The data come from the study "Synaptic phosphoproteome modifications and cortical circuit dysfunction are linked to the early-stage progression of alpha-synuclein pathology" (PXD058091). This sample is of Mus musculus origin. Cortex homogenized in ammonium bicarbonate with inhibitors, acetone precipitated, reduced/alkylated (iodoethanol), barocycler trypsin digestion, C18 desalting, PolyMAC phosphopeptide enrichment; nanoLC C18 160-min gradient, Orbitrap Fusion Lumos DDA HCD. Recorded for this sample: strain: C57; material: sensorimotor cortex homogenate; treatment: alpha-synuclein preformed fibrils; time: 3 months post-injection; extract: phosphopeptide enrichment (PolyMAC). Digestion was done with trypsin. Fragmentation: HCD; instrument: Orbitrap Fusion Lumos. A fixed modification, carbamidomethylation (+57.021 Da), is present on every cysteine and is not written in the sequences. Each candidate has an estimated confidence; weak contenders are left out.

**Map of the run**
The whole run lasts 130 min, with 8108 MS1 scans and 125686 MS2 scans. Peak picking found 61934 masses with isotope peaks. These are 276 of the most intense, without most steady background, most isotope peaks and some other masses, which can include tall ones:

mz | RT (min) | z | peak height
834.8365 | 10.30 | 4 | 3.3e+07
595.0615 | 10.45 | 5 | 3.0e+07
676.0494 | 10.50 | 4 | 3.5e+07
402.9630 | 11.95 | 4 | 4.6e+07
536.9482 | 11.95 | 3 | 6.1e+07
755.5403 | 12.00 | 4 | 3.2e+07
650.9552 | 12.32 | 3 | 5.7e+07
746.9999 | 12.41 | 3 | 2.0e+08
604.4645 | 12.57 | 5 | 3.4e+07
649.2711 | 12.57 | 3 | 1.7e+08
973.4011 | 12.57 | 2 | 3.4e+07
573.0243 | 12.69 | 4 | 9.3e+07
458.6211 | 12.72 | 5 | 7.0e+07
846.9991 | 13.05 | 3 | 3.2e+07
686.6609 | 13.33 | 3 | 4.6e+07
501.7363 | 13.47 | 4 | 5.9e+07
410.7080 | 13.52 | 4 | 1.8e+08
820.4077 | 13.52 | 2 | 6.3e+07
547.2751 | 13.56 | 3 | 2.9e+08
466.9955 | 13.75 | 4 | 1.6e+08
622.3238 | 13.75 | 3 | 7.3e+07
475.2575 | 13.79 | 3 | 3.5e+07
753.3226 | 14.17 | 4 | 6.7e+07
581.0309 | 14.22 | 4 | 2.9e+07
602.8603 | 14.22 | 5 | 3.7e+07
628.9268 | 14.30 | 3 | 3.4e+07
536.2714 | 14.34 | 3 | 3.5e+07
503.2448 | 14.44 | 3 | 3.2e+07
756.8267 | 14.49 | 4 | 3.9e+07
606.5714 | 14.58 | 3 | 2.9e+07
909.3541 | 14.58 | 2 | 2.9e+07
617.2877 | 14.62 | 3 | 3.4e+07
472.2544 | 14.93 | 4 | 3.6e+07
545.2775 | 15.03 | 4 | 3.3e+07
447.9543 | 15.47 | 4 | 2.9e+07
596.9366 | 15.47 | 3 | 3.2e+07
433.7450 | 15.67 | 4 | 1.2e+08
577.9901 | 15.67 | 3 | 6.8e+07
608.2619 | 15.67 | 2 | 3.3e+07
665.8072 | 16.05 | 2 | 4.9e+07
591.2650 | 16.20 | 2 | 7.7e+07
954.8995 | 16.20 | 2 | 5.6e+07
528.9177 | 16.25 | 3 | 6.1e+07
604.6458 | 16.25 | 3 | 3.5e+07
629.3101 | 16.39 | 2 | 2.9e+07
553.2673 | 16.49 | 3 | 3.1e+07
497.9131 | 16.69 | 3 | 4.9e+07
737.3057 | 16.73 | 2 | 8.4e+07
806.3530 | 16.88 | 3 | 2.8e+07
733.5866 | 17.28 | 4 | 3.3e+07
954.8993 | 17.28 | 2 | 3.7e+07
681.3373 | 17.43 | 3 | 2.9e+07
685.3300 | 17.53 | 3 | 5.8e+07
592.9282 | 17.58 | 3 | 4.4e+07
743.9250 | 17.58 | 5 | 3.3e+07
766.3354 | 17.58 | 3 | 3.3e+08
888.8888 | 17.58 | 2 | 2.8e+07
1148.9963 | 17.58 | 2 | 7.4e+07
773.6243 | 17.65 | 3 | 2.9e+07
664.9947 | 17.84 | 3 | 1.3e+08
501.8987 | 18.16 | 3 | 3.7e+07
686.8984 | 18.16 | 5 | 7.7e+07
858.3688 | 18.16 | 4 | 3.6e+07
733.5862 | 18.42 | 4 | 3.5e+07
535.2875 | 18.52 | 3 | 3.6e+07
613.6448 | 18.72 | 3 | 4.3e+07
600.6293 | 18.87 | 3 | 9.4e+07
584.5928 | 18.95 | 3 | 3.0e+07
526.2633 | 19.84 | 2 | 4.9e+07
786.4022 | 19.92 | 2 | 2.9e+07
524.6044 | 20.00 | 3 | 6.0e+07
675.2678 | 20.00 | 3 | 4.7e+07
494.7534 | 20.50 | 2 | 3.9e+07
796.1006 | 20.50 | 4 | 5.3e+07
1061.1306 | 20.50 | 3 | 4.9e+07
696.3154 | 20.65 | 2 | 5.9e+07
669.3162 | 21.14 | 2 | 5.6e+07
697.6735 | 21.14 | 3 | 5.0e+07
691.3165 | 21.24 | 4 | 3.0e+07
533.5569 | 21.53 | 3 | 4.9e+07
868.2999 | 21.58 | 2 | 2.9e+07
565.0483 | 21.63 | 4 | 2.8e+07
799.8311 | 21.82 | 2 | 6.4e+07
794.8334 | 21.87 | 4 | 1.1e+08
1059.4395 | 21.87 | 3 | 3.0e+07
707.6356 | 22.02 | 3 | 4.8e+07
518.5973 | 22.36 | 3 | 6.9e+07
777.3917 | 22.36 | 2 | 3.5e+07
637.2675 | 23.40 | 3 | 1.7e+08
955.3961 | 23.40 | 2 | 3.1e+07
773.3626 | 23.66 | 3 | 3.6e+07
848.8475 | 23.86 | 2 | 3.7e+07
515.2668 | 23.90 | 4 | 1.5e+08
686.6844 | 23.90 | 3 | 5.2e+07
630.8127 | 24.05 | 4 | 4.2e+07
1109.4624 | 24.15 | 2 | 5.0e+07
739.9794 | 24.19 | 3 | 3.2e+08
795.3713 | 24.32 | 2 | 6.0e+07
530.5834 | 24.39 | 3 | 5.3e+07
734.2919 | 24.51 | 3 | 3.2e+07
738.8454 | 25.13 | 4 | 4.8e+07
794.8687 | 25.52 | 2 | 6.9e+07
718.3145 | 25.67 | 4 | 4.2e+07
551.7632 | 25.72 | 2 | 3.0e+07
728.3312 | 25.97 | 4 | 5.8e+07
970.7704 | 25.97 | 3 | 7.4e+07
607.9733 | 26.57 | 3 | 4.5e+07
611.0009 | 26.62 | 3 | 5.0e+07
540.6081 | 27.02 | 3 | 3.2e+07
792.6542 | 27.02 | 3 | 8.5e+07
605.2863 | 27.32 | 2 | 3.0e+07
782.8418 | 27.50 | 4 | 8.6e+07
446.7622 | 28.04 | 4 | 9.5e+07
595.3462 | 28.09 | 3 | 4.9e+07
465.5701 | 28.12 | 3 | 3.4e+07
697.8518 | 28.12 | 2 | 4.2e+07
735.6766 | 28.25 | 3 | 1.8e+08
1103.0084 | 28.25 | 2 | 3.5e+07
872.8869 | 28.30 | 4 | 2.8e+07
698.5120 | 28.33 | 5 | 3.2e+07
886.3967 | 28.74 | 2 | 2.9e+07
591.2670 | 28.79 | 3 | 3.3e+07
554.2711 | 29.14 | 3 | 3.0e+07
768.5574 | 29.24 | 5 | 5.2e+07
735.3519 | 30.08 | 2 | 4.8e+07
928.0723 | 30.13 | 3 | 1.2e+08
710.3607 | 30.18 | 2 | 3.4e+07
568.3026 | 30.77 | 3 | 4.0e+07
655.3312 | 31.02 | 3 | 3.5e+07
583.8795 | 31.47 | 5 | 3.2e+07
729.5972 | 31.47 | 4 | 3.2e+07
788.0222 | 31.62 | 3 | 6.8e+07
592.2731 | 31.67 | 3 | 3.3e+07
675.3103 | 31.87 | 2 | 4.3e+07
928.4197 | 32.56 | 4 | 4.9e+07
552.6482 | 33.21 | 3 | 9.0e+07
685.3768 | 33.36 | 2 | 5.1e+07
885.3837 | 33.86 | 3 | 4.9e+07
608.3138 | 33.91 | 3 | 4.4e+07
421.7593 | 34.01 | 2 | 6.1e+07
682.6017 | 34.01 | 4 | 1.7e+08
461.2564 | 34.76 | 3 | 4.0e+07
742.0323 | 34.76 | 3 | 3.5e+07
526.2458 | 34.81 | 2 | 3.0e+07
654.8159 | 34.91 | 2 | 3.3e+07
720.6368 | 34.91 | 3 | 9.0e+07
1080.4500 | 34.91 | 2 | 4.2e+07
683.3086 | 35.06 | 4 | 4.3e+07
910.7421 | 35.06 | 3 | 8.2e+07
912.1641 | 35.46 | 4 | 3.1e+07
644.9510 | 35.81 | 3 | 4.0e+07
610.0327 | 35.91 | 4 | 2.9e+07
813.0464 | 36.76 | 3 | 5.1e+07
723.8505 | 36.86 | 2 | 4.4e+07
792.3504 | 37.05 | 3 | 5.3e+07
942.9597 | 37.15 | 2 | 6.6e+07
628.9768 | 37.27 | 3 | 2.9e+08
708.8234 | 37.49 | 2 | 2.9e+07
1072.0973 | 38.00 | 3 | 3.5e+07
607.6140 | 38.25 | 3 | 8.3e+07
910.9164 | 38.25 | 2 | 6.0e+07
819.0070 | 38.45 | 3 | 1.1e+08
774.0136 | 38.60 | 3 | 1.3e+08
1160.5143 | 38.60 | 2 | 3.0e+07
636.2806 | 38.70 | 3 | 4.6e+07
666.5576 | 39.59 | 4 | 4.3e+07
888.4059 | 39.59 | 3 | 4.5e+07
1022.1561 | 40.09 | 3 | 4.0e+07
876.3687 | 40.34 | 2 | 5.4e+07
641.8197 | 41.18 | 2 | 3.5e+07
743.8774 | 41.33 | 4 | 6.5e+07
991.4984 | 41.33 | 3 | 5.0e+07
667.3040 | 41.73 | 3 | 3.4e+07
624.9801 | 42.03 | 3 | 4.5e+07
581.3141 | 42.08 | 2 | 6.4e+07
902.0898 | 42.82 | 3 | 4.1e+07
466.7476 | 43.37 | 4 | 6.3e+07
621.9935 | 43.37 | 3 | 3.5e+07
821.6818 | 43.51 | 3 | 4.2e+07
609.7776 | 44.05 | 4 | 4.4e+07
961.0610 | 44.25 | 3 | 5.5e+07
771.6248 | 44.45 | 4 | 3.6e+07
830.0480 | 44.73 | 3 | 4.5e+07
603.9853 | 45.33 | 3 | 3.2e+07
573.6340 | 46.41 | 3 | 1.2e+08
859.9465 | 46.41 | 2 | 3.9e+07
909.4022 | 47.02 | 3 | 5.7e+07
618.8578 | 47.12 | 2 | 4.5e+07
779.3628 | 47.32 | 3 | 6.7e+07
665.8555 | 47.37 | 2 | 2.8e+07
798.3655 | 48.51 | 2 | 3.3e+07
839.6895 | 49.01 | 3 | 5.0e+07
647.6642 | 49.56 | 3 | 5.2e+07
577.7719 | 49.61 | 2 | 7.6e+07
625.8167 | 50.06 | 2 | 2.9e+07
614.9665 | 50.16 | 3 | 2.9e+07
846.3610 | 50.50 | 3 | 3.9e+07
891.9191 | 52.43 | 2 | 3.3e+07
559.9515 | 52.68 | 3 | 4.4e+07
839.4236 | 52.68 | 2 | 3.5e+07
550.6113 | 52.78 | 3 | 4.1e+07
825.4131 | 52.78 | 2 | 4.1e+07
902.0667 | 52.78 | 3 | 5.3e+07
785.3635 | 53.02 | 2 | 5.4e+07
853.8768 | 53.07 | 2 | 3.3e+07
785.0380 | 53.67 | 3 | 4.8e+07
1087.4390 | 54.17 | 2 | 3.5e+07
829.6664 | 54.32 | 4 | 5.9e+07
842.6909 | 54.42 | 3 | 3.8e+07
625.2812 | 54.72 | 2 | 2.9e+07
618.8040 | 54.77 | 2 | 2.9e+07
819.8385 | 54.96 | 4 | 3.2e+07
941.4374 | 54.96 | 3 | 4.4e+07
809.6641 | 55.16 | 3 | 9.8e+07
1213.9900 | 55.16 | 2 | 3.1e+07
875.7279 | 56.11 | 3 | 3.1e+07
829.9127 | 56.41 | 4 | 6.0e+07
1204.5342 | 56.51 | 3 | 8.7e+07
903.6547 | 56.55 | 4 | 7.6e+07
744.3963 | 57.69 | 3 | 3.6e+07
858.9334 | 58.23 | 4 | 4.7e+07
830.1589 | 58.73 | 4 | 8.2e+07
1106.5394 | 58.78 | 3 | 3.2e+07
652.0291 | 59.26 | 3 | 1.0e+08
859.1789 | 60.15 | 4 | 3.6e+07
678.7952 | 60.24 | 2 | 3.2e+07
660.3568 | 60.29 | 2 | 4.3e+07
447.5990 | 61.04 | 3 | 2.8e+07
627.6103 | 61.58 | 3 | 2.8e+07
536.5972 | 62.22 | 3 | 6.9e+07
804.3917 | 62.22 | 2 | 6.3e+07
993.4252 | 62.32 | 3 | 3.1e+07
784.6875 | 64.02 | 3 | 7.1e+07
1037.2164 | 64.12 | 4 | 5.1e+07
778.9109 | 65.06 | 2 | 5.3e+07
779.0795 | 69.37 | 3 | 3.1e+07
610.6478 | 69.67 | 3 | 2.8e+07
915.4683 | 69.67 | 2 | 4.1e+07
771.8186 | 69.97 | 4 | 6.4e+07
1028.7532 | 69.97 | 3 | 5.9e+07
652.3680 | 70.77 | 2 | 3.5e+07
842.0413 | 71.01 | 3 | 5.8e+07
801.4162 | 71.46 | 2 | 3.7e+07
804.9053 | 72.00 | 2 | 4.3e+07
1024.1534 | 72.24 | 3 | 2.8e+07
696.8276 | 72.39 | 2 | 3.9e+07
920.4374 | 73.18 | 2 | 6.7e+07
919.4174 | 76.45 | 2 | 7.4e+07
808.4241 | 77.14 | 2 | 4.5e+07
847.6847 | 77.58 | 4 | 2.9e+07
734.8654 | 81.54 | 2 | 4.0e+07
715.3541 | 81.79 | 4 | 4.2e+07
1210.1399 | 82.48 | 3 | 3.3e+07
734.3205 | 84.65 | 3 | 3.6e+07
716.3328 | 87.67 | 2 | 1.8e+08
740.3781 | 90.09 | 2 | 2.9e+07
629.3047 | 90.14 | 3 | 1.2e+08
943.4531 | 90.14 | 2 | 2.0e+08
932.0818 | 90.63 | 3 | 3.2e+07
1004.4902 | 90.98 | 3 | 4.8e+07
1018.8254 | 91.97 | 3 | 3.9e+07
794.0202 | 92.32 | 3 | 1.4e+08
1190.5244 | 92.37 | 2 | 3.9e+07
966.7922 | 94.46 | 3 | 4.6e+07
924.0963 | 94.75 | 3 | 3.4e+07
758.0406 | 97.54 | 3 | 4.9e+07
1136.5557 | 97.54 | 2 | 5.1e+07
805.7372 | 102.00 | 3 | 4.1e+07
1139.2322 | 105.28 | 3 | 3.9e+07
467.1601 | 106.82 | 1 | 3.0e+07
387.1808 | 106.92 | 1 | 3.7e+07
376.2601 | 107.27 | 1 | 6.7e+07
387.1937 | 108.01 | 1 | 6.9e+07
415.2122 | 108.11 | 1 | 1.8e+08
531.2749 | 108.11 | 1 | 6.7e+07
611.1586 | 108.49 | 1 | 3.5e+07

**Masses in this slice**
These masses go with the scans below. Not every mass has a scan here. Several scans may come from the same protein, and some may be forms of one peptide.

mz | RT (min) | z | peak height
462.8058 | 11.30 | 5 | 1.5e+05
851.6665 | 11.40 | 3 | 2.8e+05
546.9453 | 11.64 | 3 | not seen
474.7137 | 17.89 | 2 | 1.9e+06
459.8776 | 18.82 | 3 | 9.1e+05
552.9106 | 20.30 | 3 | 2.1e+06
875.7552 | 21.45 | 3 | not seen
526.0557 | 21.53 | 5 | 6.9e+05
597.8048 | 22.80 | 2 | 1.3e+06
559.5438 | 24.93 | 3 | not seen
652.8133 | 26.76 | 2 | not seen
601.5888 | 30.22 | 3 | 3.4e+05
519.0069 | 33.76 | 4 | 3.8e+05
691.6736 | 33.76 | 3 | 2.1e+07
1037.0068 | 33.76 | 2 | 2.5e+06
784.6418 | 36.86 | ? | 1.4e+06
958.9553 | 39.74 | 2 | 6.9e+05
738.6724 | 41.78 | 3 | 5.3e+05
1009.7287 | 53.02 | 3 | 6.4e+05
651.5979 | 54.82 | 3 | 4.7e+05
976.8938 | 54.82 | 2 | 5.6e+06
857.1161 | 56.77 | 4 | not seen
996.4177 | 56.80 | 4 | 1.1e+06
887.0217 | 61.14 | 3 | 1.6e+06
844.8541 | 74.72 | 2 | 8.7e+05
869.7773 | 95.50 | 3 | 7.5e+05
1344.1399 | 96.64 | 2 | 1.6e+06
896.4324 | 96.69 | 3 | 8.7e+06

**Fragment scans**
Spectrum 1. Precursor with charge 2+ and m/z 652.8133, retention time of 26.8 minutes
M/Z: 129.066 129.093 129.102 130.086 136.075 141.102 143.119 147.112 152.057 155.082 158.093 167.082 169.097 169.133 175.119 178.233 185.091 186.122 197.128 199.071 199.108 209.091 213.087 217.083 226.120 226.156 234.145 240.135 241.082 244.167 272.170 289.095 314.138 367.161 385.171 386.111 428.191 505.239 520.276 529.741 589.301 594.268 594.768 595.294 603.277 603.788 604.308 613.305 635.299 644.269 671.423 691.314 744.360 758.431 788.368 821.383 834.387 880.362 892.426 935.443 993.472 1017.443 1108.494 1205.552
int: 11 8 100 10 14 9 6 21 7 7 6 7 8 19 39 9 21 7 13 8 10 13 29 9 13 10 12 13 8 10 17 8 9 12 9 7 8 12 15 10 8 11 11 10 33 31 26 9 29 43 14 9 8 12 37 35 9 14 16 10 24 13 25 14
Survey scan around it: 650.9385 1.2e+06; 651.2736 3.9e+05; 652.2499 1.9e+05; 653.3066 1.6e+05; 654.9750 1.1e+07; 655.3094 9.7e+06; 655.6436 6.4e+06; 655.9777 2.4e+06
What it could be:
* VPDTAWDGTQSK - 99%
Source protein: Spectrin beta chain (Sptbn2, Q68FG2)
Labelled peaks: [(129.102, "y1-H2O"), (130.086, "y1-NH3"), (147.112, "y1"), (169.133, "a2"), (197.128, "b2"), (234.145, "y2"), (314.138, "internal PDT"), (385.171, "internal PDTA"), (520.276, "y5"), (594.268, "y11-H2O++"), (594.768, "y11-NH3++"), (603.277, "y11++"), (635.299, "y6"), (821.383, "y7"), (892.426, "y8"), (993.472, "y9"), (1108.494, "y10"), (1205.552, "y11")]
Further peaks fit a co-eluting peptide: QCDNPWNTDR [z=2] - y1 175.119, b2 289.095, y4 505.239, y5 691.314, y6 788.368, y8 1017.443

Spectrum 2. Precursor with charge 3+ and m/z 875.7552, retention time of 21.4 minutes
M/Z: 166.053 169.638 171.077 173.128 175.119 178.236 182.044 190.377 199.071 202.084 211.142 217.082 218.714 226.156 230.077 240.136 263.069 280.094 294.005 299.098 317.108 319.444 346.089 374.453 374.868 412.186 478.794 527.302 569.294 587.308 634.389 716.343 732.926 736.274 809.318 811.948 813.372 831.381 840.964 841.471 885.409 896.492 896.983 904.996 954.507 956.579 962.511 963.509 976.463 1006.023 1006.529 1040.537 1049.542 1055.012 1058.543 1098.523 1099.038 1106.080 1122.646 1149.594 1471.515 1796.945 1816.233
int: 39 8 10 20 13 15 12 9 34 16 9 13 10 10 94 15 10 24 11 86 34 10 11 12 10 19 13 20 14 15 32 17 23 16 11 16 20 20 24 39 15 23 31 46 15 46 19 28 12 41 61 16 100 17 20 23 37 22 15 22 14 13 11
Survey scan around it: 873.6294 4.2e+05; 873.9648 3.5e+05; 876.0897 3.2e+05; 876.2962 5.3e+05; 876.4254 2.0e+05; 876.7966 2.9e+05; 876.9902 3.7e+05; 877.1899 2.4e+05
What it could be:
* NDSLSSDQSESVRPS[Phospho]PPKPHRPK - 95%
Source protein: Regulating synaptic membrane exocytosis 1 (Rims1, F6VBV0)
Labelled peaks: [(199.071, "internal SE-H2O"), (202.084, "a2"), (217.082, "internal SE"), (226.156, "y2-H2O"), (230.077, "b2"), (299.098, "b3-H2O"), (317.108, "b3"), (412.186, "b4-H2O"), (478.794, "y8++"), (634.389, "y5"), (732.926, "y13-H3PO4++"), (840.964, "y15-H3PO4++"), (841.471, "y15-H3PO4++ M+1"), (904.996, "y16-H3PO4++"), (956.579, "y8"), (962.511, "y17-H3PO4++"), (1006.023, "y18-H3PO4++"), (1006.529, "y18-H3PO4++ M+1"), (1049.542, "y19-H3PO4++"), (1055.012, "y18++"), (1098.523, "y19++"), (1106.080, "y20-H3PO4++"), (1122.646, "y10-H3PO4"), (1149.594, "y21-H3PO4++")]

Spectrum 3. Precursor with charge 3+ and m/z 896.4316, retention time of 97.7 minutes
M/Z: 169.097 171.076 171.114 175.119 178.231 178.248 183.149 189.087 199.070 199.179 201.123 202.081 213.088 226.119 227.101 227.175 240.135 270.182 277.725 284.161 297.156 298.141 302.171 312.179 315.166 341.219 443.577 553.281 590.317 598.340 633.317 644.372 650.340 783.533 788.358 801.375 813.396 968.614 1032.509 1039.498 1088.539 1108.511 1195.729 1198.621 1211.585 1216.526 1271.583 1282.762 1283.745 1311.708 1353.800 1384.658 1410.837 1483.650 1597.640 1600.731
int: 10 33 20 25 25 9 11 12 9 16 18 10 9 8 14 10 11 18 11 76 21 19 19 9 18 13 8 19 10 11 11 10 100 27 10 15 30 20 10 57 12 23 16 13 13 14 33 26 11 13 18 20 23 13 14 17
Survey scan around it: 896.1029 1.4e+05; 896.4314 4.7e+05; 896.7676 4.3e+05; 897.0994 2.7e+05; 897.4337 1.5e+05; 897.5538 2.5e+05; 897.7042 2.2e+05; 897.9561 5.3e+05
What it could be:
* STLINSLFLTDLYS[Phospho]PEYPGPSHR - 99%
Source protein: Septin-7 (Septin7, O55131)
Labelled peaks: [(171.076, "b2-H2O"), (175.119, "y1"), (189.087, "b2"), (199.179, "internal LI-CO"), (201.123, "internal SL"), (202.081, "internal NS"), (227.101, "internal PE"), (227.175, "internal LI"), (284.161, "b3-H2O"), (297.156, "internal INS-H2O"), (302.171, "b3"), (312.179, "y2"), (315.166, "internal INS"), (341.219, "internal LIN"), (553.281, "y5"), (633.317, "y6-NH3"), (650.340, "y6"), (813.396, "y7"), (1039.498, "y9"), (1108.511, "y10-H3PO4"), (1271.583, "y11-H3PO4"), (1384.658, "y12-H3PO4"), (1600.731, "y14-H3PO4")]

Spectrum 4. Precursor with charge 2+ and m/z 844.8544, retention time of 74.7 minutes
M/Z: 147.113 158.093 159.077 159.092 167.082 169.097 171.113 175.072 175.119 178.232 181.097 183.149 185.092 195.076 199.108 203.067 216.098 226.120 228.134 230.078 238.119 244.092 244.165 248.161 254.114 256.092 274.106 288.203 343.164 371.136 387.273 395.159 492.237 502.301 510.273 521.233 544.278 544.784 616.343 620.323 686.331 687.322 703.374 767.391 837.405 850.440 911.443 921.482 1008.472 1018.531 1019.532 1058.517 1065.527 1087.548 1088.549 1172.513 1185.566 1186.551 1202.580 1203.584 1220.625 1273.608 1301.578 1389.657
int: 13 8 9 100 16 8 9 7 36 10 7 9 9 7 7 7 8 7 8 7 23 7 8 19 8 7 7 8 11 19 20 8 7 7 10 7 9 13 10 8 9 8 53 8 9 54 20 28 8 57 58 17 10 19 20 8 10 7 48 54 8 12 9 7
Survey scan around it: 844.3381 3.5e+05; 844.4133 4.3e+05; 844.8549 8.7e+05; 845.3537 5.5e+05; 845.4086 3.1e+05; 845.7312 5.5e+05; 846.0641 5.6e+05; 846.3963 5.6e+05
What it could be: not identified

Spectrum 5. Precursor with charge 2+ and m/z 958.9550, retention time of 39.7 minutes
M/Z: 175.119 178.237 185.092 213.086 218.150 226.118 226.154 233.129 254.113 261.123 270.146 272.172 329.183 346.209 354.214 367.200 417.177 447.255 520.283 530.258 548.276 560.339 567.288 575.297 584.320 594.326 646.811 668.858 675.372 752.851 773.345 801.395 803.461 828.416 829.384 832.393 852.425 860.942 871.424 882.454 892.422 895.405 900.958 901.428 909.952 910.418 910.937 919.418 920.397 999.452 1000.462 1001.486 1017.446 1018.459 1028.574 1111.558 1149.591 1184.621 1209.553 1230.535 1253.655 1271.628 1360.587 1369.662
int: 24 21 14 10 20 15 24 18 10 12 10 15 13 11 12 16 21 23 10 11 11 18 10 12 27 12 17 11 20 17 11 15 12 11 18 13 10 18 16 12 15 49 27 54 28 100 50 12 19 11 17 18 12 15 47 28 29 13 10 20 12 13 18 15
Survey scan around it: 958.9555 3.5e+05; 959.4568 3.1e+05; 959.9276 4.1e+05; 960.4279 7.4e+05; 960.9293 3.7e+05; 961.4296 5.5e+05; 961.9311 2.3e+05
What it could be:
* YPSSISSS[Phospho]PQKDLTQAK - 80%
* YPSSISS[Phospho]SPQKDLTQAK - 10%
* YPSSIS[Phospho]SSPQKDLTQAK - 5%
Source protein: Ubiquitin-associated protein 2-like (Ubap2l, Q80X50)
Labelled peaks (first sequence): [(218.150, "y2"), (233.129, "a2"), (261.123, "b2"), (329.183, "y3-NH3"), (346.209, "y3"), (354.214, "internal PQK"), (417.177, "b4-H2O"), (447.255, "y4"), (530.258, "b5-H2O"), (548.276, "b5"), (560.339, "y5"), (675.372, "y6"), (801.395, "b15-H3PO4++"), (803.461, "y7"), (1028.574, "y9"), (1184.621, "y11-H3PO4")]

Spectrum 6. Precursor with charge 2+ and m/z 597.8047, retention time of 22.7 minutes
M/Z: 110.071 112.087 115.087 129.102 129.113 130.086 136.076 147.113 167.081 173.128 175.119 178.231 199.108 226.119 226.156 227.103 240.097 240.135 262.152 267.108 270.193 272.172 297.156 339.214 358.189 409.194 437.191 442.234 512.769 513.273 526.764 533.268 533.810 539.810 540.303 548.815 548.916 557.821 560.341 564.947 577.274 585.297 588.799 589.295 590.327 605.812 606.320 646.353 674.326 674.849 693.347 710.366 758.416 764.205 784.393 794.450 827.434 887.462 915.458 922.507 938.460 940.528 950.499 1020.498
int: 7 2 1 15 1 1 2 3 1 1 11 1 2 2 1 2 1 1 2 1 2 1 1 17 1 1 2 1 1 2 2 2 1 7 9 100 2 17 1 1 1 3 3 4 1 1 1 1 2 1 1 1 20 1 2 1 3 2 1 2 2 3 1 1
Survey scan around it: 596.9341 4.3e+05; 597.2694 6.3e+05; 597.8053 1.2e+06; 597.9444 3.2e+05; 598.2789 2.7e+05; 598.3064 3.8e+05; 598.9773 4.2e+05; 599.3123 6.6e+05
What it could be:
* RIS[Phospho]PASSLQR - 85%
Source protein: SH3 and PX domain-containing protein 2A (Sh3pxd2a, O89032)
Labelled peaks: [(112.087, "immonium R-NH3"), (129.113, "a1"), (175.119, "y1"), (270.193, "b2"), (339.214, "b3-H3PO4"), (409.194, "a3"), (437.191, "b3"), (548.815, "precursor-H3PO4++"), (588.799, "precursor-H2O++"), (589.295, "precursor-NH3++"), (590.327, "y5"), (758.416, "y7"), (794.450, "b8-H3PO4"), (827.434, "y8-H3PO4"), (922.507, "b9-H3PO4"), (940.528, "y9-H3PO4")]

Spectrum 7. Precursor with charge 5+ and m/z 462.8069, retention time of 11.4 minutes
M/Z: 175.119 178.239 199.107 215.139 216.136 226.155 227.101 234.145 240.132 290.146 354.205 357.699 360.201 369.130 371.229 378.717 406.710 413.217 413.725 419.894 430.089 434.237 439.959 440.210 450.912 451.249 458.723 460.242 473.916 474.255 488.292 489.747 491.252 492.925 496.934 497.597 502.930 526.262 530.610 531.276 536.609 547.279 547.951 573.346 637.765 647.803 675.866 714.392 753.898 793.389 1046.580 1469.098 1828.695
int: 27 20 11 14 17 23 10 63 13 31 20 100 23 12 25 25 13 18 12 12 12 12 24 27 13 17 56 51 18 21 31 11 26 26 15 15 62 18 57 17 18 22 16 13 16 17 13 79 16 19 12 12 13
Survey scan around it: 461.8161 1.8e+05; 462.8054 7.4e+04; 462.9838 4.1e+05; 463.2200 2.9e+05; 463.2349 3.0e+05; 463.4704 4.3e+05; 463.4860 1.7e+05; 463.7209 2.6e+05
What it could be: unknown

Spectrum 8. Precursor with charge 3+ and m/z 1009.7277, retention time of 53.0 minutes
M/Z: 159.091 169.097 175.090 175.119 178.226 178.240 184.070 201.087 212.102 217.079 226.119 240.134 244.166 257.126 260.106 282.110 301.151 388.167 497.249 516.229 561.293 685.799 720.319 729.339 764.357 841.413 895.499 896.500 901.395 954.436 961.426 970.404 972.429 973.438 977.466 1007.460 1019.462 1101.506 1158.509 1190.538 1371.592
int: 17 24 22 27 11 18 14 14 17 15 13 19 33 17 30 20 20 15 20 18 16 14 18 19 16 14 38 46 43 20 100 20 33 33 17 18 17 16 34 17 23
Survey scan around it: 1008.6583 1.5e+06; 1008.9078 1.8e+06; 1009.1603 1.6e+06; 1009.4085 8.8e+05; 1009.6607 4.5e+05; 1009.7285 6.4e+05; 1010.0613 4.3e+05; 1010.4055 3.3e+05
What it could be:
* MGAQQDDGNDVCPTS[Phospho]PDWAGDMTQGHR selected as M+1 - 80%
* MGAQQDDGNDVCPT[Phospho]SPDWAGDMTQGHR selected as M+1 - 10%
Source protein: Rho guanine nucleotide exchange factor 17 (Arhgef17, Q80U35)
Labelled peaks (first sequence): [(159.091, "immonium W"), (175.119, "y1"), (257.126, "internal GAQ"), (260.106, "b3"), (388.167, "b4"), (516.229, "b5"), (685.799, "y12++"), (729.339, "y6"), (901.395, "y8"), (972.429, "y9"), (973.438, "y9 M+1"), (1158.509, "y10")]

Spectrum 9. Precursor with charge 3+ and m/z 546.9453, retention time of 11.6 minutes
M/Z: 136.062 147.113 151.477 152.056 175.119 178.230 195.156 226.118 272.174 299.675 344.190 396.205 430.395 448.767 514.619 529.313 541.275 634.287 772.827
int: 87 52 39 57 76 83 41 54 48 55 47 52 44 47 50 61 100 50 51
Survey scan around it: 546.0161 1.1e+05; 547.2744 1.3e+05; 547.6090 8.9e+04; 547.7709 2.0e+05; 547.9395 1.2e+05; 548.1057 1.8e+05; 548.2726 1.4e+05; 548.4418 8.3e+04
What it could be: unknown

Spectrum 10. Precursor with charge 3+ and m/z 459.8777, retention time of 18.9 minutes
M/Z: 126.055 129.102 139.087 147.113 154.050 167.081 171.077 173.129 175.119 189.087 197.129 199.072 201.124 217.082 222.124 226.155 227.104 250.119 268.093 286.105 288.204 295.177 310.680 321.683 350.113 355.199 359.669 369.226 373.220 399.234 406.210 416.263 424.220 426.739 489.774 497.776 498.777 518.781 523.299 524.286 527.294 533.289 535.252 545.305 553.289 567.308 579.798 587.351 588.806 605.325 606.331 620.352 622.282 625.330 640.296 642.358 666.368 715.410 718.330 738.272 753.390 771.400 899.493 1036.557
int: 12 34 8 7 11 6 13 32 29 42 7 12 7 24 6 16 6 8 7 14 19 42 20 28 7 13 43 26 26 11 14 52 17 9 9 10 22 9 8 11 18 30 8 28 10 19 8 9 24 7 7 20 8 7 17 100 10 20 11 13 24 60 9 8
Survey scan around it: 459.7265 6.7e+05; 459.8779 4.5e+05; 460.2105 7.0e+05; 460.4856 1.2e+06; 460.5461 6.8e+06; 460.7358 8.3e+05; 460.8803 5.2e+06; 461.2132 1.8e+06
What it could be:
* SS[Phospho]EAAHGATLPTR - 60%
* S[Phospho]SEAAHGATLPTR - 30%
Source protein: Spectrin beta chain (Sptbn2, Q68FG2)
Labelled peaks (first sequence): [(175.119, "y1"), (286.105, "b3-H3PO4"), (373.220, "y3"), (426.739, "y8++"), (497.776, "y10++"), (553.289, "y11-H2O++"), (587.351, "y5"), (715.410, "y7")]

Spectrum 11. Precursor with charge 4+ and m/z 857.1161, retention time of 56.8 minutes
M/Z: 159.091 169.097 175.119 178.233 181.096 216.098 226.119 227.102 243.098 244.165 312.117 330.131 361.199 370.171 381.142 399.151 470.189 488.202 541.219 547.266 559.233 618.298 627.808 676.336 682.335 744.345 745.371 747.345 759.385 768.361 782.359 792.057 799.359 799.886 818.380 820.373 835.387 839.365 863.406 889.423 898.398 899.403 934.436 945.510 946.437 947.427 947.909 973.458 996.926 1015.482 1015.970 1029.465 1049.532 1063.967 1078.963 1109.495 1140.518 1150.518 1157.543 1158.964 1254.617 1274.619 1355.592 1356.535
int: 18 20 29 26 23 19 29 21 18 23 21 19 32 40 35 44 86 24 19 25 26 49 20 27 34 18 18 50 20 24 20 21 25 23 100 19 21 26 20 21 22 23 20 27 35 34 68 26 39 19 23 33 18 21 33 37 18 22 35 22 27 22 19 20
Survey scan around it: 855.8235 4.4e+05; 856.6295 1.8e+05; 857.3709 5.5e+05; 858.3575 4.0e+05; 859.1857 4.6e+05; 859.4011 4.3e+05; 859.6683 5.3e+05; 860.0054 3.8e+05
What it could be:
* SGSRPQS[Phospho]PSGDAESRGDAAVYCYQAEAGEWR selected as M+1 - 45%
* S[Phospho]GSRPQSPSGDAESRGDAAVYCYQAEAGEWR selected as M+1 - 25%
* SGS[Phospho]RPQSPSGDAESRGDAAVYCYQAEAGEWR selected as M+1 - 15%
Source protein: Kelch repeat and BTB domain-containing protein 11 (Kbtbd11, Q8BNW9)
Labelled peaks (first sequence): [(159.091, "immonium W"), (175.119, "y1"), (361.199, "y2"), (547.266, "y4"), (618.298, "y5"), (682.335, "b7-H3PO4"), (747.345, "y6"), (818.380, "y7"), (898.398, "b19-H3PO4++"), (946.437, "y8"), (996.926, "b20++"), (1029.465, "b21-H3PO4++"), (1109.495, "y9")]

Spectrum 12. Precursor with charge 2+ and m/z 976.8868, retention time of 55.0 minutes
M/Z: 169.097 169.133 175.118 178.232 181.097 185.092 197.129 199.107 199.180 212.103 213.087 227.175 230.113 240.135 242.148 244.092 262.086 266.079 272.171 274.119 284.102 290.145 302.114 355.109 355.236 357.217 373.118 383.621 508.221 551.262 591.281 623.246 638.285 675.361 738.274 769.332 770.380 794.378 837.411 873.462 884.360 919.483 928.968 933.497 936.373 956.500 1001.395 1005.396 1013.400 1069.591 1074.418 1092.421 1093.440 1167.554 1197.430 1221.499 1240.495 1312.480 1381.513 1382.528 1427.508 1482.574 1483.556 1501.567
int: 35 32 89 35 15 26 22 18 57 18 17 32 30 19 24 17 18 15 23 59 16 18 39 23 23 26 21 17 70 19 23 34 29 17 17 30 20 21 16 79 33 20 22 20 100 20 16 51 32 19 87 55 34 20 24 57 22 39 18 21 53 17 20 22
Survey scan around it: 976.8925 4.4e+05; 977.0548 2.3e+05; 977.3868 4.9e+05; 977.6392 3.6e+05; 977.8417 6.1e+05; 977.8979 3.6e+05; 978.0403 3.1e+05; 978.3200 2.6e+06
What it could be:
* LLQTCFSS[Phospho]PTDDSMDR - 90%
Source protein: Hsp70-binding protein 1 (Hspbp1, Q99P31)
Labelled peaks: [(175.118, "y1"), (199.180, "a2"), (227.175, "b2"), (290.145, "y2"), (355.236, "b3"), (508.221, "y4"), (623.246, "y5"), (738.274, "y6"), (936.373, "y8"), (1005.396, "y9-H3PO4"), (1092.421, "y10-H3PO4")]

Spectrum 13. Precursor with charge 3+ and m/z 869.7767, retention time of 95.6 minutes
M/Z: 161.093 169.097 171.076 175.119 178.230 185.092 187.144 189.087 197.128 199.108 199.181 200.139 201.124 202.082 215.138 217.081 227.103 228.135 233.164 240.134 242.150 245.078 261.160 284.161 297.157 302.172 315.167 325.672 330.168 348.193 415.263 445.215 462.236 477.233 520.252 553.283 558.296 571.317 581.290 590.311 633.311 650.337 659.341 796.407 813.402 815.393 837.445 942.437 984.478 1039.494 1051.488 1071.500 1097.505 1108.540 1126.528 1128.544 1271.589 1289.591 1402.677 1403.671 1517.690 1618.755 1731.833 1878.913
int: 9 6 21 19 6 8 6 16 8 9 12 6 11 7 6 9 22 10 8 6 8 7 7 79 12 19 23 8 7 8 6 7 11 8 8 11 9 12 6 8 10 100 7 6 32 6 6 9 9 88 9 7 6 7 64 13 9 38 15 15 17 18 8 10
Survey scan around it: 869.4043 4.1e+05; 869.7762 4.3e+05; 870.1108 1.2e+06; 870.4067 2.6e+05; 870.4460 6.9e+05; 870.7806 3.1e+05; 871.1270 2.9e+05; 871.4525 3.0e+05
Compared with scan 3, this peptide measures about 79.96 Da lighter. Recurring here: scan 3's b2, b3, y1, y5, y6, y7 and y9.
What it could be:
* STLINSLFLTDLYSPEYPGPSHR - 99%
Source protein: Septin-7 (Septin7, O55131)
Labelled peaks: [(161.093, "a2"), (171.076, "b2-H2O"), (175.119, "y1"), (185.092, "internal SP"), (187.144, "internal TL-CO"), (189.087, "b2"), (197.128, "internal TL-H2O"), (199.108, "internal PE-CO"), (200.139, "internal IN-CO"), (201.124, "internal SL"), (202.082, "internal NS"), (215.138, "internal TL"), (217.081, "internal TD"), (227.103, "internal PE"), (228.135, "internal IN"), (233.164, "internal LF-CO"), (261.160, "internal LF"), (284.161, "b3-H2O"), (297.157, "internal INS-H2O"), (302.172, "b3"), (315.167, "internal INS"), (325.672, "y6++"), (330.168, "internal LTD"), (348.193, "internal SLF"), (462.236, "internal NSLF"), (477.233, "internal FLTD"), (520.252, "y9++"), (553.283, "y5"), (633.311, "y6-NH3"), (650.337, "y6"), (813.402, "y7"), (942.437, "y8"), (1039.494, "y9"), (1126.528, "y10"), (1271.589, "y11-H2O"), (1289.591, "y11"), (1402.677, "y12"), (1403.671, "y12 M+1"), (1517.690, "y13"), (1618.755, "y14"), (1731.833, "y15"), (1878.913, "y16")]

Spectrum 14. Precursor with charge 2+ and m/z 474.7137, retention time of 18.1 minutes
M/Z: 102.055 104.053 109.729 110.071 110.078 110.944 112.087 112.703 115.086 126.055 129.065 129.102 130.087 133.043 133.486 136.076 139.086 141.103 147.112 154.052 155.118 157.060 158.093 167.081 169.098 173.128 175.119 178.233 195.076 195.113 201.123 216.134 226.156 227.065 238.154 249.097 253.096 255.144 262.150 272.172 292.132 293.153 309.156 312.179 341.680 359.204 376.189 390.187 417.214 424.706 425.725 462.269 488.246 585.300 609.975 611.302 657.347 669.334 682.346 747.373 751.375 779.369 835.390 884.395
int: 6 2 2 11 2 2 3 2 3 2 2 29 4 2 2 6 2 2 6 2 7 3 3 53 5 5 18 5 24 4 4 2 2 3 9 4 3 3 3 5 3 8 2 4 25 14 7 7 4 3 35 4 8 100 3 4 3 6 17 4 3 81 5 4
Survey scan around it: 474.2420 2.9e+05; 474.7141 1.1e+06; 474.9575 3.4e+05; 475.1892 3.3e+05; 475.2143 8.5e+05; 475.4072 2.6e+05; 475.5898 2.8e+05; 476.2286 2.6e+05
What it could be:
* VS[Phospho]PPESPR - 99%
Source protein: Regulating synaptic membrane exocytosis 1 (Rims1, F6VBV0)
Labelled peaks: [(102.055, "immonium E"), (112.087, "immonium R-NH3"), (158.093, "y1-NH3"), (169.098, "b2-H3PO4"), (175.119, "y1"), (195.113, "internal PP"), (255.144, "y2-NH3"), (272.172, "y2"), (293.153, "y5++"), (341.680, "y6++"), (359.204, "y3"), (376.189, "y7-H3PO4++"), (425.725, "precursor-H3PO4++"), (488.246, "y4"), (585.300, "y5"), (682.346, "y6"), (751.375, "y7-H3PO4")]

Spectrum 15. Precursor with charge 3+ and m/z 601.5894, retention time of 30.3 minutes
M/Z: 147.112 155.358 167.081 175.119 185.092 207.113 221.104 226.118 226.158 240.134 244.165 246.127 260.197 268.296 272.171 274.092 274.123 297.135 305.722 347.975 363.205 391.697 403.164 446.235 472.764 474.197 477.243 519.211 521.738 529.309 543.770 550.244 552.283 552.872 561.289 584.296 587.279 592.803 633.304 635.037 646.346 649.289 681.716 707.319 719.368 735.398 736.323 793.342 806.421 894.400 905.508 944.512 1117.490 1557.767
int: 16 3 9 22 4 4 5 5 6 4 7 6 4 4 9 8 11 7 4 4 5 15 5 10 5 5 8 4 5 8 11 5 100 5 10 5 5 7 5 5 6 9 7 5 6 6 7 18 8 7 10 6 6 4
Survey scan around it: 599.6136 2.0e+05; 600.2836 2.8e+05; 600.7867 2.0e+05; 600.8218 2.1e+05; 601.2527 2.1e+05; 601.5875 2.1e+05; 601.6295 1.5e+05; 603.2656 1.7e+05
What it could be:
* ICLEAGS[Phospho]PTGSGDQSSR selected as M+1 - 95%
Source protein: APC membrane recruitment protein 2 (Amer2, Q8CCJ4)
Labelled peaks: [(175.119, "y1"), (246.127, "a2"), (274.123, "b2"), (403.164, "internal CLE"), (477.243, "y4"), (587.279, "b5"), (649.289, "y6"), (736.323, "y7"), (793.342, "y8"), (894.400, "y9"), (1117.490, "y12-H3PO4")]

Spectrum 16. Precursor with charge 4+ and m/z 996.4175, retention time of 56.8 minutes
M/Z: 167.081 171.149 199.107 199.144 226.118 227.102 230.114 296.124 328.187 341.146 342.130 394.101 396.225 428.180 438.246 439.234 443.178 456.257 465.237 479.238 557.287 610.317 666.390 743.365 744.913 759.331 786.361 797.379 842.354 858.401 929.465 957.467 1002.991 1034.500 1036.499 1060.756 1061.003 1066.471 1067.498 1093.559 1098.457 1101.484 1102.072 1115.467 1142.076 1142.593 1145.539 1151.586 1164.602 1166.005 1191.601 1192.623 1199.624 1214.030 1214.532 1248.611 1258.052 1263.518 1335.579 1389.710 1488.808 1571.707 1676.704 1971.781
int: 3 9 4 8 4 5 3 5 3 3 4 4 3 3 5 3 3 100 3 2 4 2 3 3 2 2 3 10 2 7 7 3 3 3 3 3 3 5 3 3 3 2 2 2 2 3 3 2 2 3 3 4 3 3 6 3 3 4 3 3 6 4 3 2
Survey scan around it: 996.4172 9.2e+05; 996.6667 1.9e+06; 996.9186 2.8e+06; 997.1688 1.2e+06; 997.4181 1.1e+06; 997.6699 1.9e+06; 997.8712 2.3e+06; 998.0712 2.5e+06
What it could be:
* VVETQWDVSSAAS[Phospho]PESPEECARPEEPAS[Phospho]PEDPPSR - 35%
* VVETQWDVSSAASPES[Phospho]PEECARPEEPAS[Phospho]PEDPPSR - 30%
* VVETQWDVS[Phospho]SAASPESPEECARPEEPAS[Phospho]PEDPPSR - 10%
* VVETQWDVSS[Phospho]AASPESPEECARPEEPAS[Phospho]PEDPPSR - 10%
Source protein: Kelch repeat and BTB domain-containing protein 11 (Kbtbd11, Q8BNW9)
Labelled peaks (first sequence): [(171.149, "a2"), (199.107, "internal PE-CO"), (199.144, "b2"), (227.102, "internal PE"), (230.114, "internal TQ"), (328.187, "b3"), (342.130, "internal PED"), (394.101, "internal S[Phospho]PE"), (438.246, "y4-H2O"), (439.234, "y4-NH3"), (443.178, "internal ESPE"), (456.257, "y4"), (557.287, "b5"), (743.365, "b6"), (797.379, "y7"), (858.401, "b7"), (957.467, "b8"), (1034.500, "y10-H3PO4"), (1066.471, "y19-H3PO4++"), (1115.467, "y19++"), (1263.518, "y22-NH3++")]

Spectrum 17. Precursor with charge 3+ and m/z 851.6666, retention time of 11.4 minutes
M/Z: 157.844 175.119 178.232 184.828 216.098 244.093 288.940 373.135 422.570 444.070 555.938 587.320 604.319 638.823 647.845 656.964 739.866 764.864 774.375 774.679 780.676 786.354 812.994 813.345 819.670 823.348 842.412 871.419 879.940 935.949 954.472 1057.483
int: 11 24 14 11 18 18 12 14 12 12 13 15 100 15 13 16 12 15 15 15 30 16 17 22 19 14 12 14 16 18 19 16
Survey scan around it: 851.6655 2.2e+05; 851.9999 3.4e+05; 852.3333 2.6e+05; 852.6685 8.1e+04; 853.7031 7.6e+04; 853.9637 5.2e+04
What it could be:
* NEEDEGHS[Phospho]NSS[Phospho]PRHTEAAAAQR - 45%
* NEEDEGHSNS[Phospho]S[Phospho]PRHTEAAAAQR - 40%
Source protein: Heterogeneous nuclear ribonucleoprotein D0 (Hnrnpd, Q60668)
Labelled peaks (first sequence): [(175.119, "y1"), (216.098, "a2"), (244.093, "b2"), (373.135, "b3"), (587.320, "y6"), (604.319, "y11++"), (638.823, "y12-H3PO4++"), (954.472, "y9")]

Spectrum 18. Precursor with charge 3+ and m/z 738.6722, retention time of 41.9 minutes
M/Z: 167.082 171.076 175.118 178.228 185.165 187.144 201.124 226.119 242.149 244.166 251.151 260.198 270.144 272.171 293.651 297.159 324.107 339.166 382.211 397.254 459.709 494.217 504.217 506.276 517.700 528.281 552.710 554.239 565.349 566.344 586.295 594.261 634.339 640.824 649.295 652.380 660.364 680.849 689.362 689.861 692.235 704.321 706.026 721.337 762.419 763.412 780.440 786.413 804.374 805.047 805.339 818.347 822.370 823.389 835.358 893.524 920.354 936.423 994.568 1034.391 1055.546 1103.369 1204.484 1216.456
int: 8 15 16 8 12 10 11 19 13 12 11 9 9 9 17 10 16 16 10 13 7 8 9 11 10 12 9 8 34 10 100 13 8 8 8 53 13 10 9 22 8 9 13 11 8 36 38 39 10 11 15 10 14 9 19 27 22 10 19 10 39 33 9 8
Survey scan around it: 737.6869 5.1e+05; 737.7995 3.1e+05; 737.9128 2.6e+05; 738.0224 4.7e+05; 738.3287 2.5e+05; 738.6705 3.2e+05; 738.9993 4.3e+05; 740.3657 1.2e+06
What it could be:
* S[Phospho]RPSS[Phospho]DLNNSTLQSPAHLK selected as M+2 - 45%
* S[Phospho]RPS[Phospho]SDLNNSTLQSPAHLK selected as M+2 - 30%
* S[Phospho]RPSSDLNNS[Phospho]TLQSPAHLK selected as M+2 - 15%
Source protein: Serine/threonine-protein kinase MARK1 (Mark1, Q8VHJ5)
Labelled peaks (first sequence): [(260.198, "y2"), (324.107, "b2"), (382.211, "y7-NH3++"), (397.254, "y3"), (565.349, "y5"), (652.380, "y6"), (692.235, "b6-H3PO4"), (762.419, "y7-H2O"), (763.412, "y7-NH3"), (780.440, "y7"), (893.524, "y8"), (936.423, "y17-NH3++"), (994.568, "y9")]

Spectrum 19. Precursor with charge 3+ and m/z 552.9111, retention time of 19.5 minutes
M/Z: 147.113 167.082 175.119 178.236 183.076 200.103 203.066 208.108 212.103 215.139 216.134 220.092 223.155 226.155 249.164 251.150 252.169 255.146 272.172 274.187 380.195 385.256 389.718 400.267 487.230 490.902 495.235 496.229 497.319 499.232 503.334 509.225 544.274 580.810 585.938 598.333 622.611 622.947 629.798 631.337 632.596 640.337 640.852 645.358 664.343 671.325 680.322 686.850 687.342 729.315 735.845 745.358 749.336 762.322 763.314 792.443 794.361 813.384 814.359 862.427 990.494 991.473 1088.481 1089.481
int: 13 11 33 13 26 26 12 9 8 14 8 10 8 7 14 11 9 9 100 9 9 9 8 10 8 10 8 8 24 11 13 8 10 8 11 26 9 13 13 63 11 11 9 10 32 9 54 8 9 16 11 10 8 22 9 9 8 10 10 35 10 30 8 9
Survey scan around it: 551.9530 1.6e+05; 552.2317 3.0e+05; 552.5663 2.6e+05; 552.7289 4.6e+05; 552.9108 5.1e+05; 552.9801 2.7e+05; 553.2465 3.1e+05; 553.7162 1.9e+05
What it could be:
* AQTTARVS[Phospho]PPES[Phospho]PR - 85%
Source protein: Regulating synaptic membrane exocytosis 1 (Rims1, F6VBV0)
Labelled peaks: [(175.119, "y1"), (183.076, "b2-NH3"), (200.103, "b2"), (220.092, "y3++"), (255.146, "y2-NH3"), (272.172, "y2"), (629.798, "y11-H3PO4++"), (664.343, "y6-H3PO4"), (680.322, "y12-H3PO4++"), (729.315, "y12++"), (762.322, "y6")]

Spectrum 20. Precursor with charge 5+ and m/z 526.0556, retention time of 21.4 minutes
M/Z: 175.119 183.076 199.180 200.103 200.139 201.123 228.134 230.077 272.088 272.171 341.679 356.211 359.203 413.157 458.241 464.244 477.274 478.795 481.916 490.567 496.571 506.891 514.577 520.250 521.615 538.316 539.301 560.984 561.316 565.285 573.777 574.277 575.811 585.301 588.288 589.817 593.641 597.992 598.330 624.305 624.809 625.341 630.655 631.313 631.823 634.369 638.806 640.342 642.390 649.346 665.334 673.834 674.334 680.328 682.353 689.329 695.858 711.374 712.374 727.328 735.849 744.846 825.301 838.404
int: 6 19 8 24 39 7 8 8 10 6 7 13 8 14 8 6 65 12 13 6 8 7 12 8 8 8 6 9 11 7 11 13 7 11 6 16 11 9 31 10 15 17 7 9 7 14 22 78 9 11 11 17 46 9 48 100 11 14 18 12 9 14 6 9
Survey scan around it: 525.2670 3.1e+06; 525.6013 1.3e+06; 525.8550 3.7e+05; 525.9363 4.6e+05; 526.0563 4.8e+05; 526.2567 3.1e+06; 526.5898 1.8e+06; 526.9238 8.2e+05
What it could be: no peptide assigned

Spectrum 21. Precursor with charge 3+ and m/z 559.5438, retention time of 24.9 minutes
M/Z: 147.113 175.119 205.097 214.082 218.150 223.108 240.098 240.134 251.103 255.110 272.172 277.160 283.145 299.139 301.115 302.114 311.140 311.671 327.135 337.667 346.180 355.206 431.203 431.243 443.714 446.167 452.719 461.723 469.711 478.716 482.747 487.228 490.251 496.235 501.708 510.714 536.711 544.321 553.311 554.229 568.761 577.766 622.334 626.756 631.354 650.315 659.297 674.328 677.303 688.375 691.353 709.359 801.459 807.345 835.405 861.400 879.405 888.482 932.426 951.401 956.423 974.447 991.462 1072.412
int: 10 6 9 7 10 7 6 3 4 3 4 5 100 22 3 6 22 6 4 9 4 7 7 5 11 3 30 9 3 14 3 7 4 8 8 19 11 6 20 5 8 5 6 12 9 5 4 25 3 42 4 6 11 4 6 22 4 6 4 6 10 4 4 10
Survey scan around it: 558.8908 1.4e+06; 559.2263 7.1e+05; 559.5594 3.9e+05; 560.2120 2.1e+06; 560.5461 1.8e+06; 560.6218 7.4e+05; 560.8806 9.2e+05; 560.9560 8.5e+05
What it could be: none found

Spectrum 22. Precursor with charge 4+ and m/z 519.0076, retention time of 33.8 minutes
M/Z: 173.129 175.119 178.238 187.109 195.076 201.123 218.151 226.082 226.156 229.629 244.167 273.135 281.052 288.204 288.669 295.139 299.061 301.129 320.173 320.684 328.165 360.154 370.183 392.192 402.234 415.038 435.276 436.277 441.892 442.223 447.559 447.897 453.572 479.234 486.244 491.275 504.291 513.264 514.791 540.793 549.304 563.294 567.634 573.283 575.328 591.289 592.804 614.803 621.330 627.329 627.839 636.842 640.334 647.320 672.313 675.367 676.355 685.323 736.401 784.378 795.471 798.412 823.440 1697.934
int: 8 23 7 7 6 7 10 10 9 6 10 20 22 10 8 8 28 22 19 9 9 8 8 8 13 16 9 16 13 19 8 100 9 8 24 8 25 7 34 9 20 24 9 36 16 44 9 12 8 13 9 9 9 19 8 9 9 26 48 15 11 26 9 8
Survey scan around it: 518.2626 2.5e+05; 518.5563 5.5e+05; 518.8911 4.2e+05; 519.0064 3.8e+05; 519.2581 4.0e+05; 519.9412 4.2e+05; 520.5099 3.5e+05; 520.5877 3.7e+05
What it could be:
* RYPSSISSS[Phospho]PQKDLTQAK - 95%
Source protein: Ubiquitin-associated protein 2-like (Ubap2l, Q80X50)
Labelled peaks: [(201.123, "y2-NH3"), (218.151, "y2"), (320.173, "b2"), (402.234, "y7++"), (486.244, "b4-H2O"), (514.791, "y9++"), (549.304, "y10-H3PO4++"), (563.294, "a5"), (573.283, "b5-H2O"), (591.289, "b5"), (675.367, "y6"), (685.323, "y12++")]

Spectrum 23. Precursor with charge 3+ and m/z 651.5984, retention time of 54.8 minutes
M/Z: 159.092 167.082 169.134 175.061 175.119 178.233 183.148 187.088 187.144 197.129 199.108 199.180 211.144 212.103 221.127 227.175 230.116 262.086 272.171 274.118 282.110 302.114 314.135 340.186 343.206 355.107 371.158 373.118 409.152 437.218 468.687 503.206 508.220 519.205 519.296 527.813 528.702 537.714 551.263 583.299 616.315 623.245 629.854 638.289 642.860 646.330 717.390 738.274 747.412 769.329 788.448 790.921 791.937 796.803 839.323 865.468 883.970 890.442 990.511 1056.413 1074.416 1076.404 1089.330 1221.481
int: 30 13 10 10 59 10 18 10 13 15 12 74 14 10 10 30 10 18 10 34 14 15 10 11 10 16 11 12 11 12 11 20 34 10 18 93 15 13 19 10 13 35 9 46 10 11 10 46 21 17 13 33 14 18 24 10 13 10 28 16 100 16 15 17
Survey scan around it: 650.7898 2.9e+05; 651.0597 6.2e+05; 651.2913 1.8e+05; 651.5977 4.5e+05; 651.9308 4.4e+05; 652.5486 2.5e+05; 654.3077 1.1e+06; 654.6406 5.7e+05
The same neutral mass as scan 12, at another charge and at about the same time. Recurring here: scan 12's b2, y1, y4, y5 and y6.
What it could be:
* LLQTCFSS[Phospho]PTDDSMDR - 85%
* LLQTCFS[Phospho]SPTDDSMDR - 10%
Source protein: Hsp70-binding protein 1 (Hspbp1, Q99P31)
Labelled peaks (first sequence): [(175.119, "y1"), (199.180, "a2"), (227.175, "b2"), (314.135, "internal PTD"), (409.152, "internal TCF"), (468.687, "y8++"), (503.206, "y9-H3PO4++"), (508.220, "y4"), (616.315, "b5"), (623.245, "y5"), (738.274, "y6"), (839.323, "y7")]

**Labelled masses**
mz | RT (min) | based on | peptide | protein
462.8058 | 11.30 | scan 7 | not assigned | -
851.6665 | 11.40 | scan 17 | NEEDEGHS[Phospho]NSS[Phospho]PRHTEAAAAQR (site uncertain) | Hnrnpd
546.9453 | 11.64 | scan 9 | not assigned | -
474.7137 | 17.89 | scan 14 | VS[Phospho]PPESPR | Rims1
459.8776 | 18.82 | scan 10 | SS[Phospho]EAAHGATLPTR (site uncertain) | Sptbn2
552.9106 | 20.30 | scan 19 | AQTTARVS[Phospho]PPES[Phospho]PR | Rims1
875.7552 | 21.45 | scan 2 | NDSLSSDQSESVRPS[Phospho]PPKPHRPK | Rims1
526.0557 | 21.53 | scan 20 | not assigned | -
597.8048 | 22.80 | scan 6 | RIS[Phospho]PASSLQR | Sh3pxd2a
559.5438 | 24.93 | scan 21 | not assigned | -
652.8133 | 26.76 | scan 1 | VPDTAWDGTQSK | Sptbn2
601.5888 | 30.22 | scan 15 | ICLEAGS[Phospho]PTGSGDQSSR selected as M+1 | Amer2
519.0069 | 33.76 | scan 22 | RYPSSISSS[Phospho]PQKDLTQAK | Ubap2l
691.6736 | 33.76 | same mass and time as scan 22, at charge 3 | RYPSSISSS[Phospho]PQKDLTQAK | Ubap2l
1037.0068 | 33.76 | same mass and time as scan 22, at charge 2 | RYPSSISSS[Phospho]PQKDLTQAK | Ubap2l
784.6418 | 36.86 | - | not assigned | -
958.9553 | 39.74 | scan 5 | YPSSISSS[Phospho]PQKDLTQAK (site uncertain) | Ubap2l
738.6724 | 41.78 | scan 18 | S[Phospho]RPSS[Phospho]DLNNSTLQSPAHLK selected as M+2 (site uncertain) | Mark1
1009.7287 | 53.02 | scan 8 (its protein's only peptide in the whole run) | MGAQQDDGNDVCPTS[Phospho]PDWAGDMTQGHR selected as M+1 (site uncertain) | Arhgef17 (rests on one peptide)
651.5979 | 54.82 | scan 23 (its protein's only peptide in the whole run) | LLQTCFSS[Phospho]PTDDSMDR (site uncertain) | Hspbp1 (rests on one peptide)
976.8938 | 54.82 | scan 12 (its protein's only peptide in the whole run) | LLQTCFSS[Phospho]PTDDSMDR | Hspbp1 (rests on one peptide)
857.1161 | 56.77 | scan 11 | SGSRPQS[Phospho]PSGDAESRGDAAVYCYQAEAGEWR selected as M+1 (site uncertain) | Kbtbd11
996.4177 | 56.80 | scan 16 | VVETQWDVSSAAS[Phospho]PESPEECARPEEPAS[Phospho]PEDPPSR (site uncertain) | Kbtbd11
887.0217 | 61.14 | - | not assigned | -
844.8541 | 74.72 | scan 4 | not assigned | -
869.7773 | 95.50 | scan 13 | STLINSLFLTDLYSPEYPGPSHR | Septin7
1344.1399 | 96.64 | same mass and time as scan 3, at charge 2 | STLINSLFLTDLYS[Phospho]PEYPGPSHR | Septin7
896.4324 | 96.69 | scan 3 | STLINSLFLTDLYS[Phospho]PEYPGPSHR | Septin7

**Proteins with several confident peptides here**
- Scans 1 and 10: 2 peptides of Spectrin beta chain (Sptbn2, Q68FG2). These scans cover residues 2118-2129 and 2199-2211 of its 2388 residues.
- Scans 2, 14 and 19: 3 peptides of Regulating synaptic membrane exocytosis 1 (Rims1, F6VBV0). These scans cover residues 436-449 and 512-534 of its 1666 residues.
- Scans 5 and 22: 2 peptides of Ubiquitin-associated protein 2-like (Ubap2l, Q80X50). These scans cover residues 621-638 of its 1107 residues.
- Scans 11 and 16: 2 peptides of Kelch repeat and BTB domain-containing protein 11 (Kbtbd11, Q8BNW9). These scans cover residues 80-114 and 314-344 of its 633 residues.